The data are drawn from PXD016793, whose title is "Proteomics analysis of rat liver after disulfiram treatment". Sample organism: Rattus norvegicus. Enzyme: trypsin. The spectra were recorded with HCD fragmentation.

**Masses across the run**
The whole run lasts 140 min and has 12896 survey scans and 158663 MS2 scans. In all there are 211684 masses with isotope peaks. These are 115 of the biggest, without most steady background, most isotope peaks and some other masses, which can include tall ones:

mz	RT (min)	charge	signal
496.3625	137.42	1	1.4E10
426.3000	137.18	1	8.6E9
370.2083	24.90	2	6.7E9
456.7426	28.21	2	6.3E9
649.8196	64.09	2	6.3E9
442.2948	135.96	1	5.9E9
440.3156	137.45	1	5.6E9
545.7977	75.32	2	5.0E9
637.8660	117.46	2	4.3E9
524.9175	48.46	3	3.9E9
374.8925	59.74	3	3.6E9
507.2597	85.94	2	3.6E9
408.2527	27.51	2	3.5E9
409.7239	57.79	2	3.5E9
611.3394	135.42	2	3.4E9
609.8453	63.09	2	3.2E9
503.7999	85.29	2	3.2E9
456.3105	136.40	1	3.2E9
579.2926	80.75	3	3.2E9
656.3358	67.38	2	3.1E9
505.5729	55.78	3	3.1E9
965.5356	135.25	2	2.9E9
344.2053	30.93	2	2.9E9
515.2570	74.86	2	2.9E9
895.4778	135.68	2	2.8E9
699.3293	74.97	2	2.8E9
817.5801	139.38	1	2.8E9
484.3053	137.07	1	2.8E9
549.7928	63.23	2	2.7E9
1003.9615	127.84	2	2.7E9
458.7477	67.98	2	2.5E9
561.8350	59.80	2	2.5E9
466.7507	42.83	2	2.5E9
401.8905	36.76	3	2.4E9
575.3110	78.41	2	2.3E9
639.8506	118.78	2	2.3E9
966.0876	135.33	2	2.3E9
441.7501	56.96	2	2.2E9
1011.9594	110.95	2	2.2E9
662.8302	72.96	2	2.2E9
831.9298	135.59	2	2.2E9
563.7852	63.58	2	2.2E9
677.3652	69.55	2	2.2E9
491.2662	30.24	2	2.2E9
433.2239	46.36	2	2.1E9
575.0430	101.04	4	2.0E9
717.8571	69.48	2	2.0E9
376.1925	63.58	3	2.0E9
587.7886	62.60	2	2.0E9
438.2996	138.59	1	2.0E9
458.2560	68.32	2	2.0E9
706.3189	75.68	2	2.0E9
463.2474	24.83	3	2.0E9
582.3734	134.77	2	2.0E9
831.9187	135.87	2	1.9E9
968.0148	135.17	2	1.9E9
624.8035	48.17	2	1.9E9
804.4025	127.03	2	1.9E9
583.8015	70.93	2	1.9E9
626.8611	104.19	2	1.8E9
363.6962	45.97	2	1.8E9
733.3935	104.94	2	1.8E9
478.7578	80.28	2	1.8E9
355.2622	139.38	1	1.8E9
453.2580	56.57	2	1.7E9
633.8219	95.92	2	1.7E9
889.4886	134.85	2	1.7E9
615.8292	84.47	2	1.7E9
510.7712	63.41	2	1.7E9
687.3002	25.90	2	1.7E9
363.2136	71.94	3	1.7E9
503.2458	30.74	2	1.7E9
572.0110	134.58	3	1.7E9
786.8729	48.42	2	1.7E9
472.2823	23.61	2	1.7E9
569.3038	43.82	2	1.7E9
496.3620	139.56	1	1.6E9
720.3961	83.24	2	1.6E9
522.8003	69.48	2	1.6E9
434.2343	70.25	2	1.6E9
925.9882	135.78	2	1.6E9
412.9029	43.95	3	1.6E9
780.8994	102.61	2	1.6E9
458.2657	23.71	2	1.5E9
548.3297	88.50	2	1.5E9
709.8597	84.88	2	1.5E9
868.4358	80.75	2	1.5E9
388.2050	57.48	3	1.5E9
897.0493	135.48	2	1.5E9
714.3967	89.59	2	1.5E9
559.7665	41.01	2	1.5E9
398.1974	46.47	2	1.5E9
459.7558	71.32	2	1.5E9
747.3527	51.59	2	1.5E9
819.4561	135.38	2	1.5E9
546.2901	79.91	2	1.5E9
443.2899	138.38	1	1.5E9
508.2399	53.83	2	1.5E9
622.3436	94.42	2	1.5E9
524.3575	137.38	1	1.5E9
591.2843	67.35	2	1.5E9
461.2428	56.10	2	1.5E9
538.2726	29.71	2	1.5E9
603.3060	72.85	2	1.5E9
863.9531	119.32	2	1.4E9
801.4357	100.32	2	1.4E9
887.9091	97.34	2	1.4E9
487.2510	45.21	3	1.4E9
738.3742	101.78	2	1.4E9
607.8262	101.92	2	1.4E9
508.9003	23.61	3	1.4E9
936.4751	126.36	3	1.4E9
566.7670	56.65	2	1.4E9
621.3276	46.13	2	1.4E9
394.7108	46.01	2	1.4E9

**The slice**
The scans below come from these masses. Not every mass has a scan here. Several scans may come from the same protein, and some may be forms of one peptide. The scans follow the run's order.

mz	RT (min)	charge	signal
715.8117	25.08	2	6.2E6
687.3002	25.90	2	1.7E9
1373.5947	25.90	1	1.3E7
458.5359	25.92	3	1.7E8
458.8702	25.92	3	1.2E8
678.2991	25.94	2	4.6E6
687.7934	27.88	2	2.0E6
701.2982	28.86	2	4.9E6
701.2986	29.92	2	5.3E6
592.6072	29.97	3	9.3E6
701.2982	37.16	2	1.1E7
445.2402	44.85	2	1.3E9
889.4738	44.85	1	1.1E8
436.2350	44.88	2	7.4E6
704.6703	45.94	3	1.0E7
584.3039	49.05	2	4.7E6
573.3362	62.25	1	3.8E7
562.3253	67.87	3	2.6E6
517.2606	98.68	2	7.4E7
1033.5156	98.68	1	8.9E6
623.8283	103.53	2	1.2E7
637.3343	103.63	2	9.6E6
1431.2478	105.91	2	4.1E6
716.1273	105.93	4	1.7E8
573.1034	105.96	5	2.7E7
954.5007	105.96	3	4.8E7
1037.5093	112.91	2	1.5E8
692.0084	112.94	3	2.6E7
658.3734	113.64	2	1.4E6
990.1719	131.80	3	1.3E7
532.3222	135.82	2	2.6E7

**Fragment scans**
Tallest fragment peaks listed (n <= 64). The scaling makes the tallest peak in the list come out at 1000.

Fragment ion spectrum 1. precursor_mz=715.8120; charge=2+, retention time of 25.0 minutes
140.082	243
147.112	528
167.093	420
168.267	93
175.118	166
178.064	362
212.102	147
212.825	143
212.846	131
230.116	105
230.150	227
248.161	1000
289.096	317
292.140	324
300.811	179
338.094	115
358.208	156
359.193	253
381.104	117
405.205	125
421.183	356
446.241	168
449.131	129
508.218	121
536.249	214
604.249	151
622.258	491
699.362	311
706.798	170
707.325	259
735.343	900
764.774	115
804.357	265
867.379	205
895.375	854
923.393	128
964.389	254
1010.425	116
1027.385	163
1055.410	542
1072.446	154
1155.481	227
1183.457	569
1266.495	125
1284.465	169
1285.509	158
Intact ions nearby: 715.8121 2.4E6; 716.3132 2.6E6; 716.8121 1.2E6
Plausible peptides: {"[Carbamidomethyl]-HPESNLC[Carbamidomethyl]C[Carbamidomethyl]QTK": "fair"}
From: Alcohol dehydrogenase 1 (Adh1, P06757), if the peptide is right
Explained peaks:
  147.112 y1
  167.093 a1
  212.102 internal-QT-H2O
  230.116 internal-QT
  230.150 y2-H2O
  248.161 y2
  289.096 internal-C[Carbamidomethyl]Q
  292.140 b2
  358.208 y3-H2O
  359.193 y3-NH3
  421.183 b3
  508.218 b4
  536.249 y4
  604.249 b5-H2O
  622.258 b5
  706.798 parent-H2O^2+
  735.343 b6
  867.379 a7
  895.375 b7
  1010.425 y8
  1055.410 b8
  1183.457 b9
  1266.495 b10-H2O

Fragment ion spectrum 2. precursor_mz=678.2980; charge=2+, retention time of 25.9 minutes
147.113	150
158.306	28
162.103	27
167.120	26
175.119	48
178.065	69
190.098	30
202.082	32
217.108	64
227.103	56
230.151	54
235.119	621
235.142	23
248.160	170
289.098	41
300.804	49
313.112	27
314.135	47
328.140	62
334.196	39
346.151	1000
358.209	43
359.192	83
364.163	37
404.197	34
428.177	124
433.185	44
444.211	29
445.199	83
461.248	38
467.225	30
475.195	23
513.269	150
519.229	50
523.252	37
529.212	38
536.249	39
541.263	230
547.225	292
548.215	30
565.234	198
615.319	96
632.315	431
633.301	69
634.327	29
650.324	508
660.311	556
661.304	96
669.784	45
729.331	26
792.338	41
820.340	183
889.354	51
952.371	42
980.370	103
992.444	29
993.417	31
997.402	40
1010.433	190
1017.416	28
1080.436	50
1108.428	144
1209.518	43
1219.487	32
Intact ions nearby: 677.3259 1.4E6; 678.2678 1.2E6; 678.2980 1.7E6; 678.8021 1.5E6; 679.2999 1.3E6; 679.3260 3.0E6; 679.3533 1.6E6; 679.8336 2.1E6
Plausible peptides: none found

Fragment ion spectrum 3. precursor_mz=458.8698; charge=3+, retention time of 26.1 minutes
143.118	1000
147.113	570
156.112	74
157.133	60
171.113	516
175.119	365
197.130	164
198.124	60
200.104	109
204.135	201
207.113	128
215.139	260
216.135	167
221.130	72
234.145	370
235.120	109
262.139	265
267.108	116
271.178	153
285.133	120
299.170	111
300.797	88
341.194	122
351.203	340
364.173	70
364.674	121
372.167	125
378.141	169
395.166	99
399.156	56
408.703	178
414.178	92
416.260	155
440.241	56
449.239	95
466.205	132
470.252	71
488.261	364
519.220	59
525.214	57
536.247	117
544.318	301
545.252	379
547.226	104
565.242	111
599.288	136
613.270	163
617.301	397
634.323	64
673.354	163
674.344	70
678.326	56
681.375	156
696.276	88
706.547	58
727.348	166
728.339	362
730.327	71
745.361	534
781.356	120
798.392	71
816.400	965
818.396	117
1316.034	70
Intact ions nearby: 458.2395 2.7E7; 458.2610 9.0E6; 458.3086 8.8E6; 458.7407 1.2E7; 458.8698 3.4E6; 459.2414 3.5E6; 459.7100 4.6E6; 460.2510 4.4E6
Plausible peptides: {"HPESNLC[Carbamidomethyl]C[Carbamidomethyl]QTK as its M+1 isotope": "tentative"}
From: Alcohol dehydrogenase 1 (Adh1, P06757), if the peptide is right
Explained peaks:
  147.113 y1
  235.120 b2
  519.220 y4-NH3
  536.247 y4
  547.226 b5-H2O
  565.242 b5
  678.326 b6
  696.276 y5

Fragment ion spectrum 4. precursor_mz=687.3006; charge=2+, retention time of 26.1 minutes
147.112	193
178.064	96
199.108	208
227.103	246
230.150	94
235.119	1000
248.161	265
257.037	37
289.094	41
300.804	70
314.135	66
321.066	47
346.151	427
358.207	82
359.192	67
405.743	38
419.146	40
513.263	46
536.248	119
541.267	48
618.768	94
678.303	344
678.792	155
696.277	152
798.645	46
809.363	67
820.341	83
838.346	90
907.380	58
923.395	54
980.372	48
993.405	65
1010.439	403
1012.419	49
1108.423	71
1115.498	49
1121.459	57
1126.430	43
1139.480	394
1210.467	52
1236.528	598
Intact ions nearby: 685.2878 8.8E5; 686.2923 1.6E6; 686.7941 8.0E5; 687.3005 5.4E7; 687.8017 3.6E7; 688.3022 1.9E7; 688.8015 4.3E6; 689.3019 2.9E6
Plausible peptides: {"HPESNLC[Carbamidomethyl]C[Carbamidomethyl]QTK": "firm"}
From: Alcohol dehydrogenase 1 (Adh1, P06757)
Explained peaks:
  147.112 y1
  199.108 internal-PE-CO
  227.103 internal-PE
  230.150 y2-H2O
  235.119 b2
  248.161 y2
  289.094 internal-C[Carbamidomethyl]Q
  314.135 internal-PES
  321.066 internal-C[Carbamidomethyl]C[Carbamidomethyl]
  346.151 b3-H2O
  358.207 y3-H2O
  359.192 y3-NH3
  536.248 y4
  618.768 y10^2+
  678.303 parent-H2O^2+
  678.792 parent-NH3^2+
  696.277 y5
  809.363 y6
  820.341 b7-H2O
  838.346 b7
  923.395 y7
  980.372 b8-H2O
  993.405 y8-NH3
  1010.439 y8
  1108.423 b9-H2O
  1121.459 y9-H2O
  1126.430 b9
  1139.480 y9
  1210.467 b10-NH3
  1236.528 y10

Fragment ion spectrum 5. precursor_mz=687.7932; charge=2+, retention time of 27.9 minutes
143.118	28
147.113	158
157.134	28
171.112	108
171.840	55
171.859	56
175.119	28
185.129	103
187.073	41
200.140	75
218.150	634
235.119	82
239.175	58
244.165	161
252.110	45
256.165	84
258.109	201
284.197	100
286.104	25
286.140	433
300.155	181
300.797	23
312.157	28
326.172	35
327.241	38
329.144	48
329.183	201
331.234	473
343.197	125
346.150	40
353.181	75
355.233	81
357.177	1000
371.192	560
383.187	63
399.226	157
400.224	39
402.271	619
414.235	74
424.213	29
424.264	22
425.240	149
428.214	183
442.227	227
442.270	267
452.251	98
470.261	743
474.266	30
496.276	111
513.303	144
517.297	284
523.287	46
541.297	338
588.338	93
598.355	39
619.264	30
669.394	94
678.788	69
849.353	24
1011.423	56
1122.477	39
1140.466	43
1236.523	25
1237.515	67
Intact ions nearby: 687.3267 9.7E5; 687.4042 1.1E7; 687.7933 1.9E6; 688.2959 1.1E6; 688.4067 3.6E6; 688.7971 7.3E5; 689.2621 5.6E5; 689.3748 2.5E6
Plausible peptides: {"HPESN[Deamidated]LC[Carbamidomethyl]C[Carbamidomethyl]QTK": "speculative", "HPESNLC[Carbamidomethyl]C[Carbamidomethyl]Q[Deamidated]TK": "speculative"}
Localization is not certain.
From: Alcohol dehydrogenase 1 (Adh1, P06757), if the peptide is right
Explained peaks (best match):
  147.113 y1
  235.119 b2
  346.150 b3-H2O
  619.264 y10^2+
  678.788 parent-H2O^2+
  1011.423 y8
  1140.466 y9
  1237.515 y10

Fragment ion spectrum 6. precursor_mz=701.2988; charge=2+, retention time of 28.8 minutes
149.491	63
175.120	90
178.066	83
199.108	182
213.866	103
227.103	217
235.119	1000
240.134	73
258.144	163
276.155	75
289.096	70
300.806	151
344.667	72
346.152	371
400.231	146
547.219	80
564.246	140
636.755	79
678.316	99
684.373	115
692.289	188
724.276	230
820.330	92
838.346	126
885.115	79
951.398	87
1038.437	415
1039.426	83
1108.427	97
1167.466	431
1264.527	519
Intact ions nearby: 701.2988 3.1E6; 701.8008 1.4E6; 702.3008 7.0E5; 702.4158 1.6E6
Compared with scan 4, the neutral mass is about 28.00 Da heavier. Recurring here: that scan's b2 and b7. Moved by the same mass: that scan's y2 to 276.155, y4 to 564.246, y5 to 724.276, y7 to 951.398, y8 to 1038.437.
Plausible peptides: {"HPESNLC[Carbamidomethyl]C[Carbamidomethyl]QT[Formyl]K": "good"}
From: Alcohol dehydrogenase 1 (Adh1, P06757)
Explained peaks:
  199.108 internal-PE-CO
  227.103 internal-PE
  235.119 b2
  258.144 y2-H2O
  276.155 y2
  289.096 internal-C[Carbamidomethyl]Q
  346.152 b3-H2O
  547.219 b5-H2O
  564.246 y4
  678.316 b6
  692.289 parent-H2O^2+
  724.276 y5
  820.330 b7-H2O
  838.346 b7
  951.398 y7
  1038.437 y8
  1108.427 b9-H2O
  1167.466 y9
  1264.527 y10

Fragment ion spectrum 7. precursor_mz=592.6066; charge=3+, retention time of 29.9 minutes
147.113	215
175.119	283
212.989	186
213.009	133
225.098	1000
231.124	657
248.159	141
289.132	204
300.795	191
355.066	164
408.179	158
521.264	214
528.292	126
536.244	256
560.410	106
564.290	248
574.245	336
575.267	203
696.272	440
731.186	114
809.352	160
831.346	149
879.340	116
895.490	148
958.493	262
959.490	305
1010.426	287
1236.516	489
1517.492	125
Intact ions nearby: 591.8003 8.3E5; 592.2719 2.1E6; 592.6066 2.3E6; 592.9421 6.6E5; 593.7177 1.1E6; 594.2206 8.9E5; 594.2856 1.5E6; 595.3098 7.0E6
Plausible peptides: {"IC[Carbamidomethyl]KHPESNLC[Carbamidomethyl]C[Carbamidomethyl]QTK as its M+1 isotope": "firm"}
From: Alcohol dehydrogenase 1 (Adh1, P06757)
Explained peaks:
  147.113 y1
  248.159 y2
  521.264 b4-H2O
  536.244 y4
  696.272 y5
  809.352 y6
  831.346 y13^2+
  1010.426 y8
  1236.516 y10

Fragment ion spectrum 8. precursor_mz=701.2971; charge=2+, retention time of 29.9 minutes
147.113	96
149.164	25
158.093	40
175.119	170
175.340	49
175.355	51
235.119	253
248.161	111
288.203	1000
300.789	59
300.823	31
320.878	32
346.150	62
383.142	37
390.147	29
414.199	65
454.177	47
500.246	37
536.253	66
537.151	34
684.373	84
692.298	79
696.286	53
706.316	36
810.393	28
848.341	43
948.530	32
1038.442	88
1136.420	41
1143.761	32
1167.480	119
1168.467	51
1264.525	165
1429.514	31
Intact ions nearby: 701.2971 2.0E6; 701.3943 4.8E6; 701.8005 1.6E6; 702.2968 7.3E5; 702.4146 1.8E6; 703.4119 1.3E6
Same precursor as scan 6. A modification may sit on another residue here, which would move the fragments between the two sites. Recurring here: scan 6's b2, y8, y9 and y10.
Plausible peptides: {"HPES[Formyl]NLC[Carbamidomethyl]C[Carbamidomethyl]QTK": "good"}
From: Alcohol dehydrogenase 1 (Adh1, P06757)
Explained peaks:
  147.113 y1
  235.119 b2
  248.161 y2
  346.150 b3-H2O
  390.147 internal-C[Carbamidomethyl]QT
  536.253 y4
  692.298 parent-H2O^2+
  696.286 y5
  706.316 b6
  848.341 b7-H2O
  1038.442 y8
  1136.420 b9-H2O
  1167.480 y9
  1264.525 y10

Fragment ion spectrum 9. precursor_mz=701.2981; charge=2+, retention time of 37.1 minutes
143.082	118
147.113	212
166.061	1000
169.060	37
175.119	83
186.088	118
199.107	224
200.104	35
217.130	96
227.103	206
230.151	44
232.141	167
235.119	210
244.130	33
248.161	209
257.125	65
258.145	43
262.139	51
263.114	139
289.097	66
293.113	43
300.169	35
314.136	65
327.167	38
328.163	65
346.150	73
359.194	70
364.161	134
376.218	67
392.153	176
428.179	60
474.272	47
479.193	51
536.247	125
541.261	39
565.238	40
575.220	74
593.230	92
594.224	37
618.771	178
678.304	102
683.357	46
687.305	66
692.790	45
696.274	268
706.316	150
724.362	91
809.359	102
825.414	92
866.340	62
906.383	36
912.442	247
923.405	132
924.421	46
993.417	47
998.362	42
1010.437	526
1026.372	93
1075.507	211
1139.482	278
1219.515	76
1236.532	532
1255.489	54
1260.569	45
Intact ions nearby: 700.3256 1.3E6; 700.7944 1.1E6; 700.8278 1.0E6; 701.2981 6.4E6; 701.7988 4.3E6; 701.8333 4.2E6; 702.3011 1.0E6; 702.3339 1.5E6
Same precursor as scan 8, but 7 min later. A modification may sit on another residue here, which would move the fragments between the two sites. Shared peaks include scan 8's b6, y1, y2, y4 and y5.
Plausible peptides: {"[Formyl]-HPESNLC[Carbamidomethyl]C[Carbamidomethyl]QTK": "good"}
From: Alcohol dehydrogenase 1 (Adh1, P06757)
Explained peaks:
  147.113 y1
  166.061 b1
  199.107 internal-PE-CO
  227.103 internal-PE
  230.151 y2-H2O
  235.119 a2
  248.161 y2
  263.114 b2
  289.097 internal-C[Carbamidomethyl]Q
  314.136 internal-PES
  359.194 y3-NH3
  364.161 a3
  376.218 y3
  392.153 b3
  428.179 internal-PESN
  479.193 b4
  536.247 y4
  541.261 internal-PESNL
  565.238 a5
  575.220 b5-H2O
  593.230 b5
  618.771 y10^2+
  692.790 parent-NH3^2+
  696.274 y5
  706.316 b6
  809.359 y6
  866.340 b7
  906.383 y7-NH3
  923.405 y7
  993.417 y8-NH3
  1010.437 y8
  1026.372 b8
  1139.482 y9
  1219.515 y10-NH3
  1236.532 y10
  1255.489 b10

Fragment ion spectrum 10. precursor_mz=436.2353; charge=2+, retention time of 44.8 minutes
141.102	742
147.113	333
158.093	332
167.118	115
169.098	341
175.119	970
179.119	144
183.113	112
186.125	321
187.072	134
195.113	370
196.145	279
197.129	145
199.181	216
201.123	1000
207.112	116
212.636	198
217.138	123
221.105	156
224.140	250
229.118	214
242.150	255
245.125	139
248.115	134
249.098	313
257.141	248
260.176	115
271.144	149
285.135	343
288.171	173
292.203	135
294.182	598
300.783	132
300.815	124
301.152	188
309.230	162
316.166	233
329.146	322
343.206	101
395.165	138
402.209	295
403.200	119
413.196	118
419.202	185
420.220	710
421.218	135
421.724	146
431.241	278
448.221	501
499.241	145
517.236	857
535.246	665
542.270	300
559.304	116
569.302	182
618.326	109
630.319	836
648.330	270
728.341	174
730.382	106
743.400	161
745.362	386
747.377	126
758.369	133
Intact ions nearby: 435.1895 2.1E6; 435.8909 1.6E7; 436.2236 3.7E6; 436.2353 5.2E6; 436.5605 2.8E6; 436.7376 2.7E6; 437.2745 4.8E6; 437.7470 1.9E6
Plausible peptides: {"GALLD[Dehydrated]GTSR": "fair"}
From: Alcohol dehydrogenase 1 (Adh1, P06757), if the peptide is right
Explained peaks:
  158.093 y1-NH3
  175.119 y1
  224.140 b3-H2O
  242.150 b3
  245.125 y2-NH3
  402.209 y4-H2O
  420.220 y4
  517.236 y5
  630.319 y6
  743.400 y7

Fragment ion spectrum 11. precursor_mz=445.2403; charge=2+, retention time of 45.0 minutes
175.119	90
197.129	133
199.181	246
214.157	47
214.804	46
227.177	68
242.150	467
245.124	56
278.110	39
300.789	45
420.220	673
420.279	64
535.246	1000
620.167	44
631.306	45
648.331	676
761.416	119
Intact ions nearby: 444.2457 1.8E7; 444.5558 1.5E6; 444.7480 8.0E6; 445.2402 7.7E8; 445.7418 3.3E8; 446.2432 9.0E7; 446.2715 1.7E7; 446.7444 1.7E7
Plausible peptides: {"GALLDGTSR": "good"}
From: Alcohol dehydrogenase 1 (Adh1, P06757)
Explained peaks:
  175.119 y1
  199.181 internal-LL-CO
  214.157 a3
  227.177 internal-LL
  242.150 b3
  245.124 y2-NH3
  420.220 y4
  535.246 y5
  631.306 y6-NH3
  648.331 y6
  761.416 y7

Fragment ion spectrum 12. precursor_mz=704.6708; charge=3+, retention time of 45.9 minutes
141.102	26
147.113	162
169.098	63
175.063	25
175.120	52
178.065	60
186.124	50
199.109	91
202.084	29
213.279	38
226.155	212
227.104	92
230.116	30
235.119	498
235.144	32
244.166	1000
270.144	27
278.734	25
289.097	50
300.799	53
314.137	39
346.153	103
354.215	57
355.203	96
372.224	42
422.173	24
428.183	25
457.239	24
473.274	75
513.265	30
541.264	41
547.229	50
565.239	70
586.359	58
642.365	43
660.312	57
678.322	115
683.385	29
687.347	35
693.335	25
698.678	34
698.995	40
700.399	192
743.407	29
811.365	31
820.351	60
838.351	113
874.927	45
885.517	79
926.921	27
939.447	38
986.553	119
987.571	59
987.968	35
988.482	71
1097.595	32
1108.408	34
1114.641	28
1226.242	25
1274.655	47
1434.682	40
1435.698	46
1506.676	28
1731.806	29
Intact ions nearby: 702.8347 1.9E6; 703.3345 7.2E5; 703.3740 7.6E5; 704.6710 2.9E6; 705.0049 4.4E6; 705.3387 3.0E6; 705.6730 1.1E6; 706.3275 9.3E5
Relative to scan 4, the neutral mass is about 738.40 Da heavier. Shared peaks include that scan's b2, b7 and y1. Moved by the same mass, divided by the ion's charge: that scan's y4 to 1274.655 (y10 here), y5 to 1434.682 (y11 here), y10^2+ to 987.968 (y16^2+ here).
Plausible peptides: {"HPESNLC[Carbamidomethyl]C[Carbamidomethyl]QTK[Carbamidomethyl]NLTQPK": "good"}
From: Alcohol dehydrogenase 1 (Adh1, P06757)
Explained peaks:
  147.113 y1
  199.109 internal-PE-CO
  202.084 internal-SN
  226.155 y2-H2O
  227.104 internal-PE
  230.116 internal-QT
  235.119 b2
  244.166 y2
  289.097 internal-C[Carbamidomethyl]Q
  314.137 internal-PES
  346.153 b3-H2O
  354.215 y3-H2O
  372.224 y3
  457.239 internal-NLTQ
  473.274 y4
  541.264 internal-PESNL
  547.229 b5-H2O
  565.239 b5
  586.359 y5
  660.312 b6-H2O
  678.322 b6
  698.995 parent-NH3^3+
  700.399 y6
  811.365 b13-H2O^2+
  838.351 b7
  874.927 y14^2+
  885.517 y7
  939.447 y15^2+
  987.968 y16^2+
  1097.595 y9-NH3
  1274.655 y10
  1434.682 y11
  1731.806 y14-NH3

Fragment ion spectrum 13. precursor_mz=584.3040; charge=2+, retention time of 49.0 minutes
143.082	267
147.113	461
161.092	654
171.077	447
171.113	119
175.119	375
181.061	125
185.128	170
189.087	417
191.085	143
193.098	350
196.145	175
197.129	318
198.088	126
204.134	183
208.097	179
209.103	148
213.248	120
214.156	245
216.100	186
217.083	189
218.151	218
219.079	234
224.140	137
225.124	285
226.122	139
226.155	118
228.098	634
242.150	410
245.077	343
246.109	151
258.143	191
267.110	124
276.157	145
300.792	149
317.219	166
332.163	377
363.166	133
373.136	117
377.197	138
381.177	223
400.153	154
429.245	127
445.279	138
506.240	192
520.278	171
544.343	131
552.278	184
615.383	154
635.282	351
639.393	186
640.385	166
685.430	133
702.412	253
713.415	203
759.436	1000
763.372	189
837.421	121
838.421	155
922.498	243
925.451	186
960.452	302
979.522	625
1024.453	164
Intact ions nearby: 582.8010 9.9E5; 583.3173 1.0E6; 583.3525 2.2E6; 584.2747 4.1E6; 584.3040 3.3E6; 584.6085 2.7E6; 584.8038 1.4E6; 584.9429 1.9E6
Plausible peptides: {"STGYGSAVQVAK": "firm"}
From: Alcohol dehydrogenase 1 (Adh1, P06757)
Explained peaks:
  147.113 y1
  161.092 a2
  171.077 b2-H2O
  189.087 b2
  198.088 internal-GSA-H2O
  216.100 internal-GSA
  218.151 y2
  228.098 b3-H2O
  246.109 b3
  258.143 internal-SAV
  317.219 y3
  445.279 y4
  544.343 y5
  615.383 y6
  702.412 y7
  759.436 y8
  922.498 y9
  979.522 y10

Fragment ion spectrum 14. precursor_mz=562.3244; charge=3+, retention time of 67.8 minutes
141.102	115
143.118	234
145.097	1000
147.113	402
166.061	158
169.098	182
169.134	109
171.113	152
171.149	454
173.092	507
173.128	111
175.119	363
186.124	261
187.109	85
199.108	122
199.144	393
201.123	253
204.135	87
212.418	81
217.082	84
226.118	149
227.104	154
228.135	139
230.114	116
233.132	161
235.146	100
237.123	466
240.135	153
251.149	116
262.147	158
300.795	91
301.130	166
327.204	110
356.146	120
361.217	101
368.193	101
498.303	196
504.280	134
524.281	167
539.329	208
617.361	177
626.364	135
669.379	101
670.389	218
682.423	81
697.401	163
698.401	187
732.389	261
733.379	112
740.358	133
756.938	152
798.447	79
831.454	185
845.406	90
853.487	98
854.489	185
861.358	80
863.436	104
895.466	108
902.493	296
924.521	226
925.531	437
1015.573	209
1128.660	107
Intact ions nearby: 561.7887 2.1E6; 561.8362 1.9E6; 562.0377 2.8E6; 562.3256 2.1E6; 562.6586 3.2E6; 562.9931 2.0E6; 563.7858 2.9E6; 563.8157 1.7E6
Plausible peptides: {"TAGAAK[Carbamidomethyl]IIAVDINKDK": "fair"}
From: Alcohol dehydrogenase 1 (Adh1, P06757), if the peptide is right
Explained peaks:
  145.097 a2
  147.113 y1
  173.092 b2
  187.109 y3-NH3^2+
  230.114 b3
  504.280 y4
  617.361 y5
  670.389 b7
  732.389 y6
  756.938 y14^2+
  831.454 y7
  902.493 y8
  1015.573 y9
  1128.660 y10

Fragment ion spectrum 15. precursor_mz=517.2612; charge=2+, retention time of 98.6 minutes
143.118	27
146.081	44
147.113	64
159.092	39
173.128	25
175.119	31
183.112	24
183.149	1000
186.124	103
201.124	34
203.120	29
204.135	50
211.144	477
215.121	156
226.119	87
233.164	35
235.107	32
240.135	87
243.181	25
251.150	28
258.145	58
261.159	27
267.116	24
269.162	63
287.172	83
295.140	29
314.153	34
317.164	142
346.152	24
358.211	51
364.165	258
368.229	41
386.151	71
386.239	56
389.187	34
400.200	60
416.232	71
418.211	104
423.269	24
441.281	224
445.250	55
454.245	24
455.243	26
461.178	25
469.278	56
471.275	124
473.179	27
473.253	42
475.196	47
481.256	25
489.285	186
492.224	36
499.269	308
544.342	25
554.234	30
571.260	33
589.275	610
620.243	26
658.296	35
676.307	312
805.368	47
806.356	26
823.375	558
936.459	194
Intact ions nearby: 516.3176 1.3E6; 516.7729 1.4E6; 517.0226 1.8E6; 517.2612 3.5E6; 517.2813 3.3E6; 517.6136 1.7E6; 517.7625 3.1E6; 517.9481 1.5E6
Plausible peptides: {"PLFSPQC[Carbamidomethyl]GK": "firm"}
From: Alcohol dehydrogenase 1 (Adh1, P06757)
Explained peaks:
  147.113 y1
  183.149 a2
  186.124 y2-H2O
  204.135 y2
  211.144 b2
  226.119 internal-PQ
  233.164 internal-LF-CO
  235.107 internal-FS
  261.159 internal-LF
  295.140 y5^2+
  346.152 y3-H2O
  358.211 b3
  364.165 y3
  386.151 internal-PQC[Carbamidomethyl]
  473.179 internal-SPQC[Carbamidomethyl]
  475.196 y4-NH3
  492.224 y4
  589.275 y5
  658.296 y6-H2O
  676.307 y6
  805.368 y7-H2O
  806.356 y7-NH3
  823.375 y7
  936.459 y8

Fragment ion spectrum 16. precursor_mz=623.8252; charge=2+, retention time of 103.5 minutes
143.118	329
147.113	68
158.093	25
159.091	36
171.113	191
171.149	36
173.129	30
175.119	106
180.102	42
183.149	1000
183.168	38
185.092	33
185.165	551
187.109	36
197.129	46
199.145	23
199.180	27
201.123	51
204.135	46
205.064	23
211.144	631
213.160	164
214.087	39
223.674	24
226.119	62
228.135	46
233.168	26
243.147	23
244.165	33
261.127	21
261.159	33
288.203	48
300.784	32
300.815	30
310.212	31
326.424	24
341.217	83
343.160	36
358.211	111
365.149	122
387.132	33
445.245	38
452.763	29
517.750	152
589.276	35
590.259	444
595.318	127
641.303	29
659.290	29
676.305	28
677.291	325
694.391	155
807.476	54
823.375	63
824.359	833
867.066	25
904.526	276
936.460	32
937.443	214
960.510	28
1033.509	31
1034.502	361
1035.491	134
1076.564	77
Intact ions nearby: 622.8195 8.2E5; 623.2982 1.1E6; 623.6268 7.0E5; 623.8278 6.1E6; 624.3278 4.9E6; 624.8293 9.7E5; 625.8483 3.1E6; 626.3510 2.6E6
Plausible peptides: {"VIPLFSPQ[Deamidated]C[Carbamidomethyl]GK": "fair"}
From: Alcohol dehydrogenase 1 (Adh1, P06757), if the peptide is right
Explained peaks:
  147.113 y1
  183.149 internal-IP-CO
  185.092 internal-SP
  185.165 a2
  187.109 y2-NH3
  204.135 y2
  211.144 internal-IP
  213.160 b2
  261.159 internal-LF
  310.212 b3
  358.211 internal-PLF
  387.132 internal-PQ[Deamidated]C[Carbamidomethyl]
  445.245 internal-PLFS
  517.750 y9^2+
  590.259 y5
  677.291 y6
  824.359 y7
  937.443 y8
  1034.502 y9

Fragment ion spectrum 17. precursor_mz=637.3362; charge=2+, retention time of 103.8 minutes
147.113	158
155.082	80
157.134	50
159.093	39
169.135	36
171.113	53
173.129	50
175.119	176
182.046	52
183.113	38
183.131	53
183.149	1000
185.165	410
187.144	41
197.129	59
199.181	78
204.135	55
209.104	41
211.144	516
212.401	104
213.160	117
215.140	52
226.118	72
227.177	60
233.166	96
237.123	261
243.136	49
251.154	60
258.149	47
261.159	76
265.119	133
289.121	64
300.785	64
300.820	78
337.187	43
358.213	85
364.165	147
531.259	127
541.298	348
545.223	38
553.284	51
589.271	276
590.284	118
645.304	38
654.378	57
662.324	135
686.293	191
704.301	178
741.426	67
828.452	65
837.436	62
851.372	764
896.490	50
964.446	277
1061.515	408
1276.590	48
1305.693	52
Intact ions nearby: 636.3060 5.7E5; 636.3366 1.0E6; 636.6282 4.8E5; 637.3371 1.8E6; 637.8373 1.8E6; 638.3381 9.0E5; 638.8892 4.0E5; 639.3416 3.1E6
Compared with scan 15, this peptide measures about 240.15 Da heavier. Shared peaks include that scan's y1, y2, y3 and y5.
Plausible peptides: {"VIPLFS[Formyl]PQC[Carbamidomethyl]GK": "good"}
From: Alcohol dehydrogenase 1 (Adh1, P06757)
Explained peaks:
  147.113 y1
  185.165 a2
  204.135 y2
  213.160 b2
  358.213 internal-PLF
  364.165 y3
  531.259 y9^2+
  589.271 y5
  686.293 y6-H2O
  704.301 y6
  851.372 y7
  964.446 y8
  1061.515 y9

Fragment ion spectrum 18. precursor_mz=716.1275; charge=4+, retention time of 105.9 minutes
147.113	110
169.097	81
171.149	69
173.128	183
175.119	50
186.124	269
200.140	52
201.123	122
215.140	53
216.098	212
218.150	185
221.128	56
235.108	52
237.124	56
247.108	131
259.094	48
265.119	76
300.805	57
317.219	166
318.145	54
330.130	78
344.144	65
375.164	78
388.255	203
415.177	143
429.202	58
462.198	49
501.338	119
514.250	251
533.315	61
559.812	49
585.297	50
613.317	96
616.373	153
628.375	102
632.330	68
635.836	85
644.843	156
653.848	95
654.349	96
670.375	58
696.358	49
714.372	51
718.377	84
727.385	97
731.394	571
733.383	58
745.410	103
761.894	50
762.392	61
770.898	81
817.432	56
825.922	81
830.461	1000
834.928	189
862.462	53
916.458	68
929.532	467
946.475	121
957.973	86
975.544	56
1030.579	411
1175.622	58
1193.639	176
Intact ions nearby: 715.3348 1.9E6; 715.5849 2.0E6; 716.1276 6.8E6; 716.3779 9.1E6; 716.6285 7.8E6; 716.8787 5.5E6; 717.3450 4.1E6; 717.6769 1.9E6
Plausible peptides: {"GKPIHHFISTSTFSQYTVVDDIAVAK": "firm"}
From: Alcohol dehydrogenase 1 (Adh1, P06757)
Explained peaks:
  147.113 y1
  169.097 b2-NH3
  186.124 b2
  200.140 y2-H2O
  201.123 y2-NH3
  216.098 internal-SQ
  218.150 y2
  235.108 internal-FS
  237.124 internal-YT-CO
  247.108 internal-YT-H2O
  265.119 internal-YT
  317.219 y3
  330.130 internal-VDD
  344.144 internal-DDI
  388.255 y4
  501.338 y5
  533.315 b5
  559.812 b10^2+
  616.373 y6
  632.330 internal-PIHHF
  644.843 b12-H2O^2+
  653.848 b12^2+
  654.349 b12^2+ iso1
  670.375 b6
  696.358 y13-NH3^2+
  714.372 y7-NH3
  718.377 b13-H2O^2+
  727.385 b13^2+
  731.394 y7
  745.410 internal-PIHHFI
  761.894 b14-H2O^2+
  762.392 b14-NH3^2+
  770.898 b14^2+
  825.922 b15-H2O^2+
  830.461 y8
  834.928 b15^2+
  916.458 b16^2+
  929.532 y9
  957.973 b17-H2O^2+
  1030.579 y10
  1175.622 y11-H2O
  1193.639 y11

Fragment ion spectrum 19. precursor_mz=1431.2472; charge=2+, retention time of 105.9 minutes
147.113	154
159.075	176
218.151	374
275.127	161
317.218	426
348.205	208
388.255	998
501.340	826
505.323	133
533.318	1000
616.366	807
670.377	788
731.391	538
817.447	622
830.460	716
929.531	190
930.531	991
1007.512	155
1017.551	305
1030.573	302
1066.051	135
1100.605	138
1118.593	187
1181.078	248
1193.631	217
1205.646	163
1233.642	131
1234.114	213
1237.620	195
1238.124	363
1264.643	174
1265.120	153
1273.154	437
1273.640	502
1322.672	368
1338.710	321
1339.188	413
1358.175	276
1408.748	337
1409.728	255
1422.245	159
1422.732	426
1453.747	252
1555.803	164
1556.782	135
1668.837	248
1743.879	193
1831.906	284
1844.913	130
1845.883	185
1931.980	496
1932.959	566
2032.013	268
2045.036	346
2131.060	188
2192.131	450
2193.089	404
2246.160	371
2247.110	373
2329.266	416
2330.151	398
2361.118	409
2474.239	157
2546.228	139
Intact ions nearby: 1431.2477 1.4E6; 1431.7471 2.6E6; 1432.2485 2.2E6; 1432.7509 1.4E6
The same neutral mass as scan 18, at another charge and at about the same time. The peaks in common include that scan's y4, y5, y6, y7, y8, y9, y10 and y11.
Plausible peptides: {"GKPIHHFISTSTFSQYTVVDDIAVAK": "firm"}
From: Alcohol dehydrogenase 1 (Adh1, P06757)
Explained peaks:
  147.113 y1
  218.151 y2
  275.127 internal-HH
  317.218 y3
  348.205 internal-PIH
  388.255 y4
  501.340 y5
  505.323 a5
  533.318 b5
  616.366 y6
  670.377 b6
  731.391 y7
  817.447 b7
  830.460 y8
  929.531 y9
  930.531 b8
  1007.512 b18-H2O^2+
  1017.551 b9
  1030.573 y10
  1066.051 b19^2+
  1100.605 b10-H2O
  1118.593 b10
  1181.078 b21^2+
  1193.631 y11
  1205.646 b11
  1237.620 b22^2+
  1238.124 b22^2+ iso1
  1264.643 b23-NH3^2+
  1273.154 b23^2+
  1322.672 b24^2+
  1358.175 b25^2+
  1408.748 y13
  1422.245 parent-H2O^2+
  1422.732 parent-NH3^2+
  1453.747 b13
  1555.803 y14
  1668.837 b15
  1743.879 y16
  1831.906 b16
  1844.913 y17
  1931.980 y18
  1932.959 b17
  2032.013 b18
  2045.036 y19
  2131.060 b19
  2192.131 y20
  2361.118 b21
  2474.239 b22

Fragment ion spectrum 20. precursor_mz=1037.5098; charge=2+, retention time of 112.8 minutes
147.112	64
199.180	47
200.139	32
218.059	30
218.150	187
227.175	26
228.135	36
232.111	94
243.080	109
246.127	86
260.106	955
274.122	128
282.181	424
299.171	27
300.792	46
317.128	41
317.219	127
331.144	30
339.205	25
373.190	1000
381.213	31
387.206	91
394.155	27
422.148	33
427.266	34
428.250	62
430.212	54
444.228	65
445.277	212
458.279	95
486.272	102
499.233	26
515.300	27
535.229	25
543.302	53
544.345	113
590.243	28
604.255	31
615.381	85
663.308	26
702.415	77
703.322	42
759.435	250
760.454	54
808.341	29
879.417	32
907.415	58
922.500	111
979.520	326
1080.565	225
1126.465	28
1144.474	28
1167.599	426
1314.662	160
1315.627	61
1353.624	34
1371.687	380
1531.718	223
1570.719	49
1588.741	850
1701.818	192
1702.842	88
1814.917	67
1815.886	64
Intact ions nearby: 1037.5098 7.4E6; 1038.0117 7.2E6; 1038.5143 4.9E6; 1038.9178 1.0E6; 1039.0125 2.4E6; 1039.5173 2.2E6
Relative to scan 13, the neutral mass is about 906.41 Da heavier. Shared peaks include scan 13's y3, y4, y5, y6, y7, y8, y9 and y10.
Plausible peptides: {"VC[Carbamidomethyl]LIGC[Carbamidomethyl]GFSTGYGSAVQVAK": "firm"}
From: Alcohol dehydrogenase 1 (Adh1, P06757)
Explained peaks:
  147.112 y1
  199.180 internal-LI-CO
  200.139 y2-H2O
  218.059 internal-GC[Carbamidomethyl]
  218.150 y2
  227.175 internal-LI
  228.135 internal-VQ
  232.111 a2
  246.127 internal-C[Carbamidomethyl]L-CO
  260.106 b2
  274.122 internal-C[Carbamidomethyl]L
  299.171 internal-AVQ
  317.219 y3
  331.144 internal-IGC[Carbamidomethyl]
  373.190 b3
  387.206 internal-C[Carbamidomethyl]LI
  422.148 internal-GC[Carbamidomethyl]GF
  427.266 y4-H2O
  428.250 y4-NH3
  444.228 internal-C[Carbamidomethyl]LIG
  445.277 y4
  458.279 a4
  486.272 b4
  515.300 a5
  543.302 b5
  544.345 y5
  615.381 y6
  702.415 y7
  703.322 b6
  759.435 y8
  879.417 a8
  907.415 b8
  922.500 y9
  979.520 y10
  1080.565 y11
  1167.599 y12
  1314.662 y13
  1371.687 y14
  1531.718 y15
  1570.719 y16-H2O
  1588.741 y16
  1701.818 y17
  1814.917 y18

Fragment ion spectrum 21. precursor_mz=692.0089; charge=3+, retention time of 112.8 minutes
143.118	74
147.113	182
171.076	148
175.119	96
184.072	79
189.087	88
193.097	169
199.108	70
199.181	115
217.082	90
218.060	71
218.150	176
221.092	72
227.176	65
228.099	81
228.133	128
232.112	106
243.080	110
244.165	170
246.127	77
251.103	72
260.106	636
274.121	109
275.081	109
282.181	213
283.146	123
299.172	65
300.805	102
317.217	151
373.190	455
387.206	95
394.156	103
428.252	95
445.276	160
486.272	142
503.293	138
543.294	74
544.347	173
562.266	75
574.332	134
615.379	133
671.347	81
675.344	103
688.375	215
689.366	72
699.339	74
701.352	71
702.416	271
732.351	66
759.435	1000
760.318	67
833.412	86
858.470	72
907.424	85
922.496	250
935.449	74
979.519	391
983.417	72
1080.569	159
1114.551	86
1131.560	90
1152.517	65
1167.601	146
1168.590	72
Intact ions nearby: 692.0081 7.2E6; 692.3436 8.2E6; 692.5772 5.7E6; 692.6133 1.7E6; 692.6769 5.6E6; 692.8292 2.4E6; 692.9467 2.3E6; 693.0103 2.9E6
Same neutral mass as scan 20, at another charge and at about the same time. Recurring here: that scan's y5, y6, y7, y8, y9, y10, y11 and y12.
Plausible peptides: {"VC[Carbamidomethyl]LIGC[Carbamidomethyl]GFSTGYGSAVQVAK": "firm"}
From: Alcohol dehydrogenase 1 (Adh1, P06757)
Explained peaks:
  147.113 y1
  171.076 internal-ST-H2O
  189.087 internal-ST
  193.097 internal-GY-CO
  199.181 internal-LI-CO
  218.060 internal-GC[Carbamidomethyl]
  218.150 y2
  221.092 internal-GY
  227.176 internal-LI
  228.133 internal-VQ
  232.112 a2
  246.127 internal-C[Carbamidomethyl]L-CO
  260.106 b2
  274.121 internal-C[Carbamidomethyl]L
  275.081 internal-GC[Carbamidomethyl]G
  299.172 internal-AVQ
  317.217 y3
  373.190 b3
  387.206 internal-C[Carbamidomethyl]LI
  428.252 y4-NH3
  445.276 y4
  486.272 b4
  543.294 b5
  544.347 y5
  615.379 y6
  702.416 y7
  759.435 y8
  907.424 b8
  922.496 y9
  979.519 y10
  1080.569 y11
  1152.517 b11
  1167.601 y12

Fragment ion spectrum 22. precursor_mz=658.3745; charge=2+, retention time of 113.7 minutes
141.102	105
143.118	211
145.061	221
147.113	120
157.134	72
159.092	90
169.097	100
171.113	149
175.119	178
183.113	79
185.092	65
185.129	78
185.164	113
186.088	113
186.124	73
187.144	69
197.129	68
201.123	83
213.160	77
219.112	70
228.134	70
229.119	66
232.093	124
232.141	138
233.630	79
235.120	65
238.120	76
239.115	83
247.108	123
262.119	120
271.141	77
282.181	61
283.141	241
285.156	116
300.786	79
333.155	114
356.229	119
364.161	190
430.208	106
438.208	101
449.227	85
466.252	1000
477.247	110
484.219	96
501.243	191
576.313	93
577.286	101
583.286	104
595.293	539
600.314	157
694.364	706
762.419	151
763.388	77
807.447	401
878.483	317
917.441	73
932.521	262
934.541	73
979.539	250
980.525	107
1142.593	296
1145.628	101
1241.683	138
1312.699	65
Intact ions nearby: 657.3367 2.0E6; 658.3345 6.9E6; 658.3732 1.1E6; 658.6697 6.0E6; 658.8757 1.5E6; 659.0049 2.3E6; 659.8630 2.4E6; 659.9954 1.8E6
Plausible peptides: {"GLGGVGLSVVIGC[Carbamidomethyl]K": "firm"}
From: Alcohol dehydrogenase 1 (Adh1, P06757)
Explained peaks:
  143.118 a2
  147.113 y1
  171.113 b2
  228.134 b3
  285.156 b4
  364.161 y3
  477.247 y4
  576.313 y5
  762.419 y7
  932.521 y9
  1145.628 y12
  1241.683 y13-NH3

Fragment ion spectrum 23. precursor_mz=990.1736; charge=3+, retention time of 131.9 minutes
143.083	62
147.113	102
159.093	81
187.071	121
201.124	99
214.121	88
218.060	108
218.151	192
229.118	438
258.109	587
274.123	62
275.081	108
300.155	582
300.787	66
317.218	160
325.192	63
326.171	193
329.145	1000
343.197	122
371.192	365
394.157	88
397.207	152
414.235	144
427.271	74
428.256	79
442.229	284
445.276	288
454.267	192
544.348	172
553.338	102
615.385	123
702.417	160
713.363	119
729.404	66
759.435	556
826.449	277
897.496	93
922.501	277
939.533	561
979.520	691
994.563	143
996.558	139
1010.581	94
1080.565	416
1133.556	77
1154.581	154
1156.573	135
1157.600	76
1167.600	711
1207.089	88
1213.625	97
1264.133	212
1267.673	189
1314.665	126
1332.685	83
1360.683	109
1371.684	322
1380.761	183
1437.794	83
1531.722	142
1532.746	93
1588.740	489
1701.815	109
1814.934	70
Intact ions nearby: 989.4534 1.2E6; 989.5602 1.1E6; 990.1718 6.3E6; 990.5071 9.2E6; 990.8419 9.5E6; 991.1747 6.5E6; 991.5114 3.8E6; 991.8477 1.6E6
Compared with scan 20, the neutral mass is about 894.49 Da heavier. Recurring here: that scan's y11, y12, y13, y14, y15, y16, y17 and y18. Moved by the same mass: scan 20's b2 to 1154.581 (b11 here), b3 to 1267.673 (b12 here), b4 to 1380.761 (b13 here), b5 to 1437.794 (b14 here).
Plausible peptides: {"IDAAAPLDKVC[Carbamidomethyl]LIGC[Carbamidomethyl]GFSTGYGSAVQVAK": "firm"}
From: Alcohol dehydrogenase 1 (Adh1, P06757)
Explained peaks:
  143.083 internal-AA
  147.113 y1
  187.071 internal-DA
  201.124 a2
  214.121 internal-AAA
  218.060 internal-GC[Carbamidomethyl]
  218.151 y2
  229.118 b2
  258.109 internal-DAA
  274.123 internal-C[Carbamidomethyl]L
  275.081 internal-GC[Carbamidomethyl]G
  300.155 b3
  317.218 y3
  326.171 internal-PLD
  329.145 internal-DAAA
  343.197 y7-NH3^2+
  371.192 b4
  397.207 internal-APLD
  414.235 a5
  428.256 y4-NH3
  442.229 b5
  445.276 y4
  454.267 internal-PLDK
  544.348 y5
  553.338 internal-PLDKV
  615.385 y6
  702.417 y7
  713.363 internal-PLDKVC[Carbamidomethyl]
  759.435 y8
  922.501 y9
  979.520 y10
  994.563 b10
  1080.565 y11
  1154.581 b11
  1167.600 y12
  1207.089 y23-NH3^2+
  1264.133 y24^2+
  1267.673 b12
  1314.665 y13
  1371.684 y14
  1380.761 b13
  1437.794 b14
  1531.722 y15
  1588.740 y16
  1701.815 y17
  1814.934 y18

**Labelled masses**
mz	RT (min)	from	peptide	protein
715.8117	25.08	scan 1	[Carbamidomethyl]-HPESNLC[Carbamidomethyl]C[Carbamidomethyl]QTK (uncertain)	Adh1, if the peptide is right
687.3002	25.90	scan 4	HPESNLC[Carbamidomethyl]C[Carbamidomethyl]QTK	Adh1
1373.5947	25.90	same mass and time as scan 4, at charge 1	HPESNLC[Carbamidomethyl]C[Carbamidomethyl]QTK	Adh1
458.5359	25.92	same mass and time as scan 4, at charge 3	HPESNLC[Carbamidomethyl]C[Carbamidomethyl]QTK	Adh1
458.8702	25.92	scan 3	HPESNLC[Carbamidomethyl]C[Carbamidomethyl]QTK as its M+1 isotope (uncertain)	Adh1, if the peptide is right
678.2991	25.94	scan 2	not assigned	-
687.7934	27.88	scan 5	HPESN[Deamidated]LC[Carbamidomethyl]C[Carbamidomethyl]QTK (only a guess)	Adh1, if the peptide is right
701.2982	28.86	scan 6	HPESNLC[Carbamidomethyl]C[Carbamidomethyl]QT[Formyl]K	Adh1
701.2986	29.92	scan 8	HPES[Formyl]NLC[Carbamidomethyl]C[Carbamidomethyl]QTK	Adh1
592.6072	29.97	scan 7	IC[Carbamidomethyl]KHPESNLC[Carbamidomethyl]C[Carbamidomethyl]QTK as its M+1 isotope	Adh1
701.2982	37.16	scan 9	[Formyl]-HPESNLC[Carbamidomethyl]C[Carbamidomethyl]QTK	Adh1
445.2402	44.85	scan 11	GALLDGTSR	Adh1
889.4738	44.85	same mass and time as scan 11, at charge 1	GALLDGTSR	Adh1
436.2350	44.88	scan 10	GALLD[Dehydrated]GTSR (uncertain)	Adh1, if the peptide is right
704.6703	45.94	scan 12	HPESNLC[Carbamidomethyl]C[Carbamidomethyl]QTK[Carbamidomethyl]NLTQPK	Adh1
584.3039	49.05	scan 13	STGYGSAVQVAK	Adh1
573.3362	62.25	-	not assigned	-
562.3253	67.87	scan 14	TAGAAK[Carbamidomethyl]IIAVDINKDK (uncertain)	Adh1, if the peptide is right
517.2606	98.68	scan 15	PLFSPQC[Carbamidomethyl]GK	Adh1
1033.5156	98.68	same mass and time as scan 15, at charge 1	PLFSPQC[Carbamidomethyl]GK	Adh1
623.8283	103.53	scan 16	VIPLFSPQ[Deamidated]C[Carbamidomethyl]GK (uncertain)	Adh1, if the peptide is right
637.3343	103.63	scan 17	VIPLFS[Formyl]PQC[Carbamidomethyl]GK	Adh1
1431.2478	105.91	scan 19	GKPIHHFISTSTFSQYTVVDDIAVAK	Adh1
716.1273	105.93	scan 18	GKPIHHFISTSTFSQYTVVDDIAVAK	Adh1
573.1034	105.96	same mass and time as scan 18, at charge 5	GKPIHHFISTSTFSQYTVVDDIAVAK	Adh1
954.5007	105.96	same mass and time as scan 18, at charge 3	GKPIHHFISTSTFSQYTVVDDIAVAK	Adh1
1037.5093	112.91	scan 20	VC[Carbamidomethyl]LIGC[Carbamidomethyl]GFSTGYGSAVQVAK	Adh1
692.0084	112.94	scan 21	VC[Carbamidomethyl]LIGC[Carbamidomethyl]GFSTGYGSAVQVAK	Adh1
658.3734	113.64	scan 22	GLGGVGLSVVIGC[Carbamidomethyl]K	Adh1
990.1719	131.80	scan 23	IDAAAPLDKVC[Carbamidomethyl]LIGC[Carbamidomethyl]GFSTGYGSAVQVAK	Adh1
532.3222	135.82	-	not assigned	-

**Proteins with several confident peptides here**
- Scans 4, 6, 7, 8, 9, 11, 12, 13, 15, 17, 18, 19, 20, 21, 22 and 23: 11 peptides of Alcohol dehydrogenase 1 (Adh1, P06757). These scans cover residues 90-100, 103-131, 136-190 and 201-214 of its 376 residues. Scans 1, 3, 5, 10, 14 and 16 may belong here too.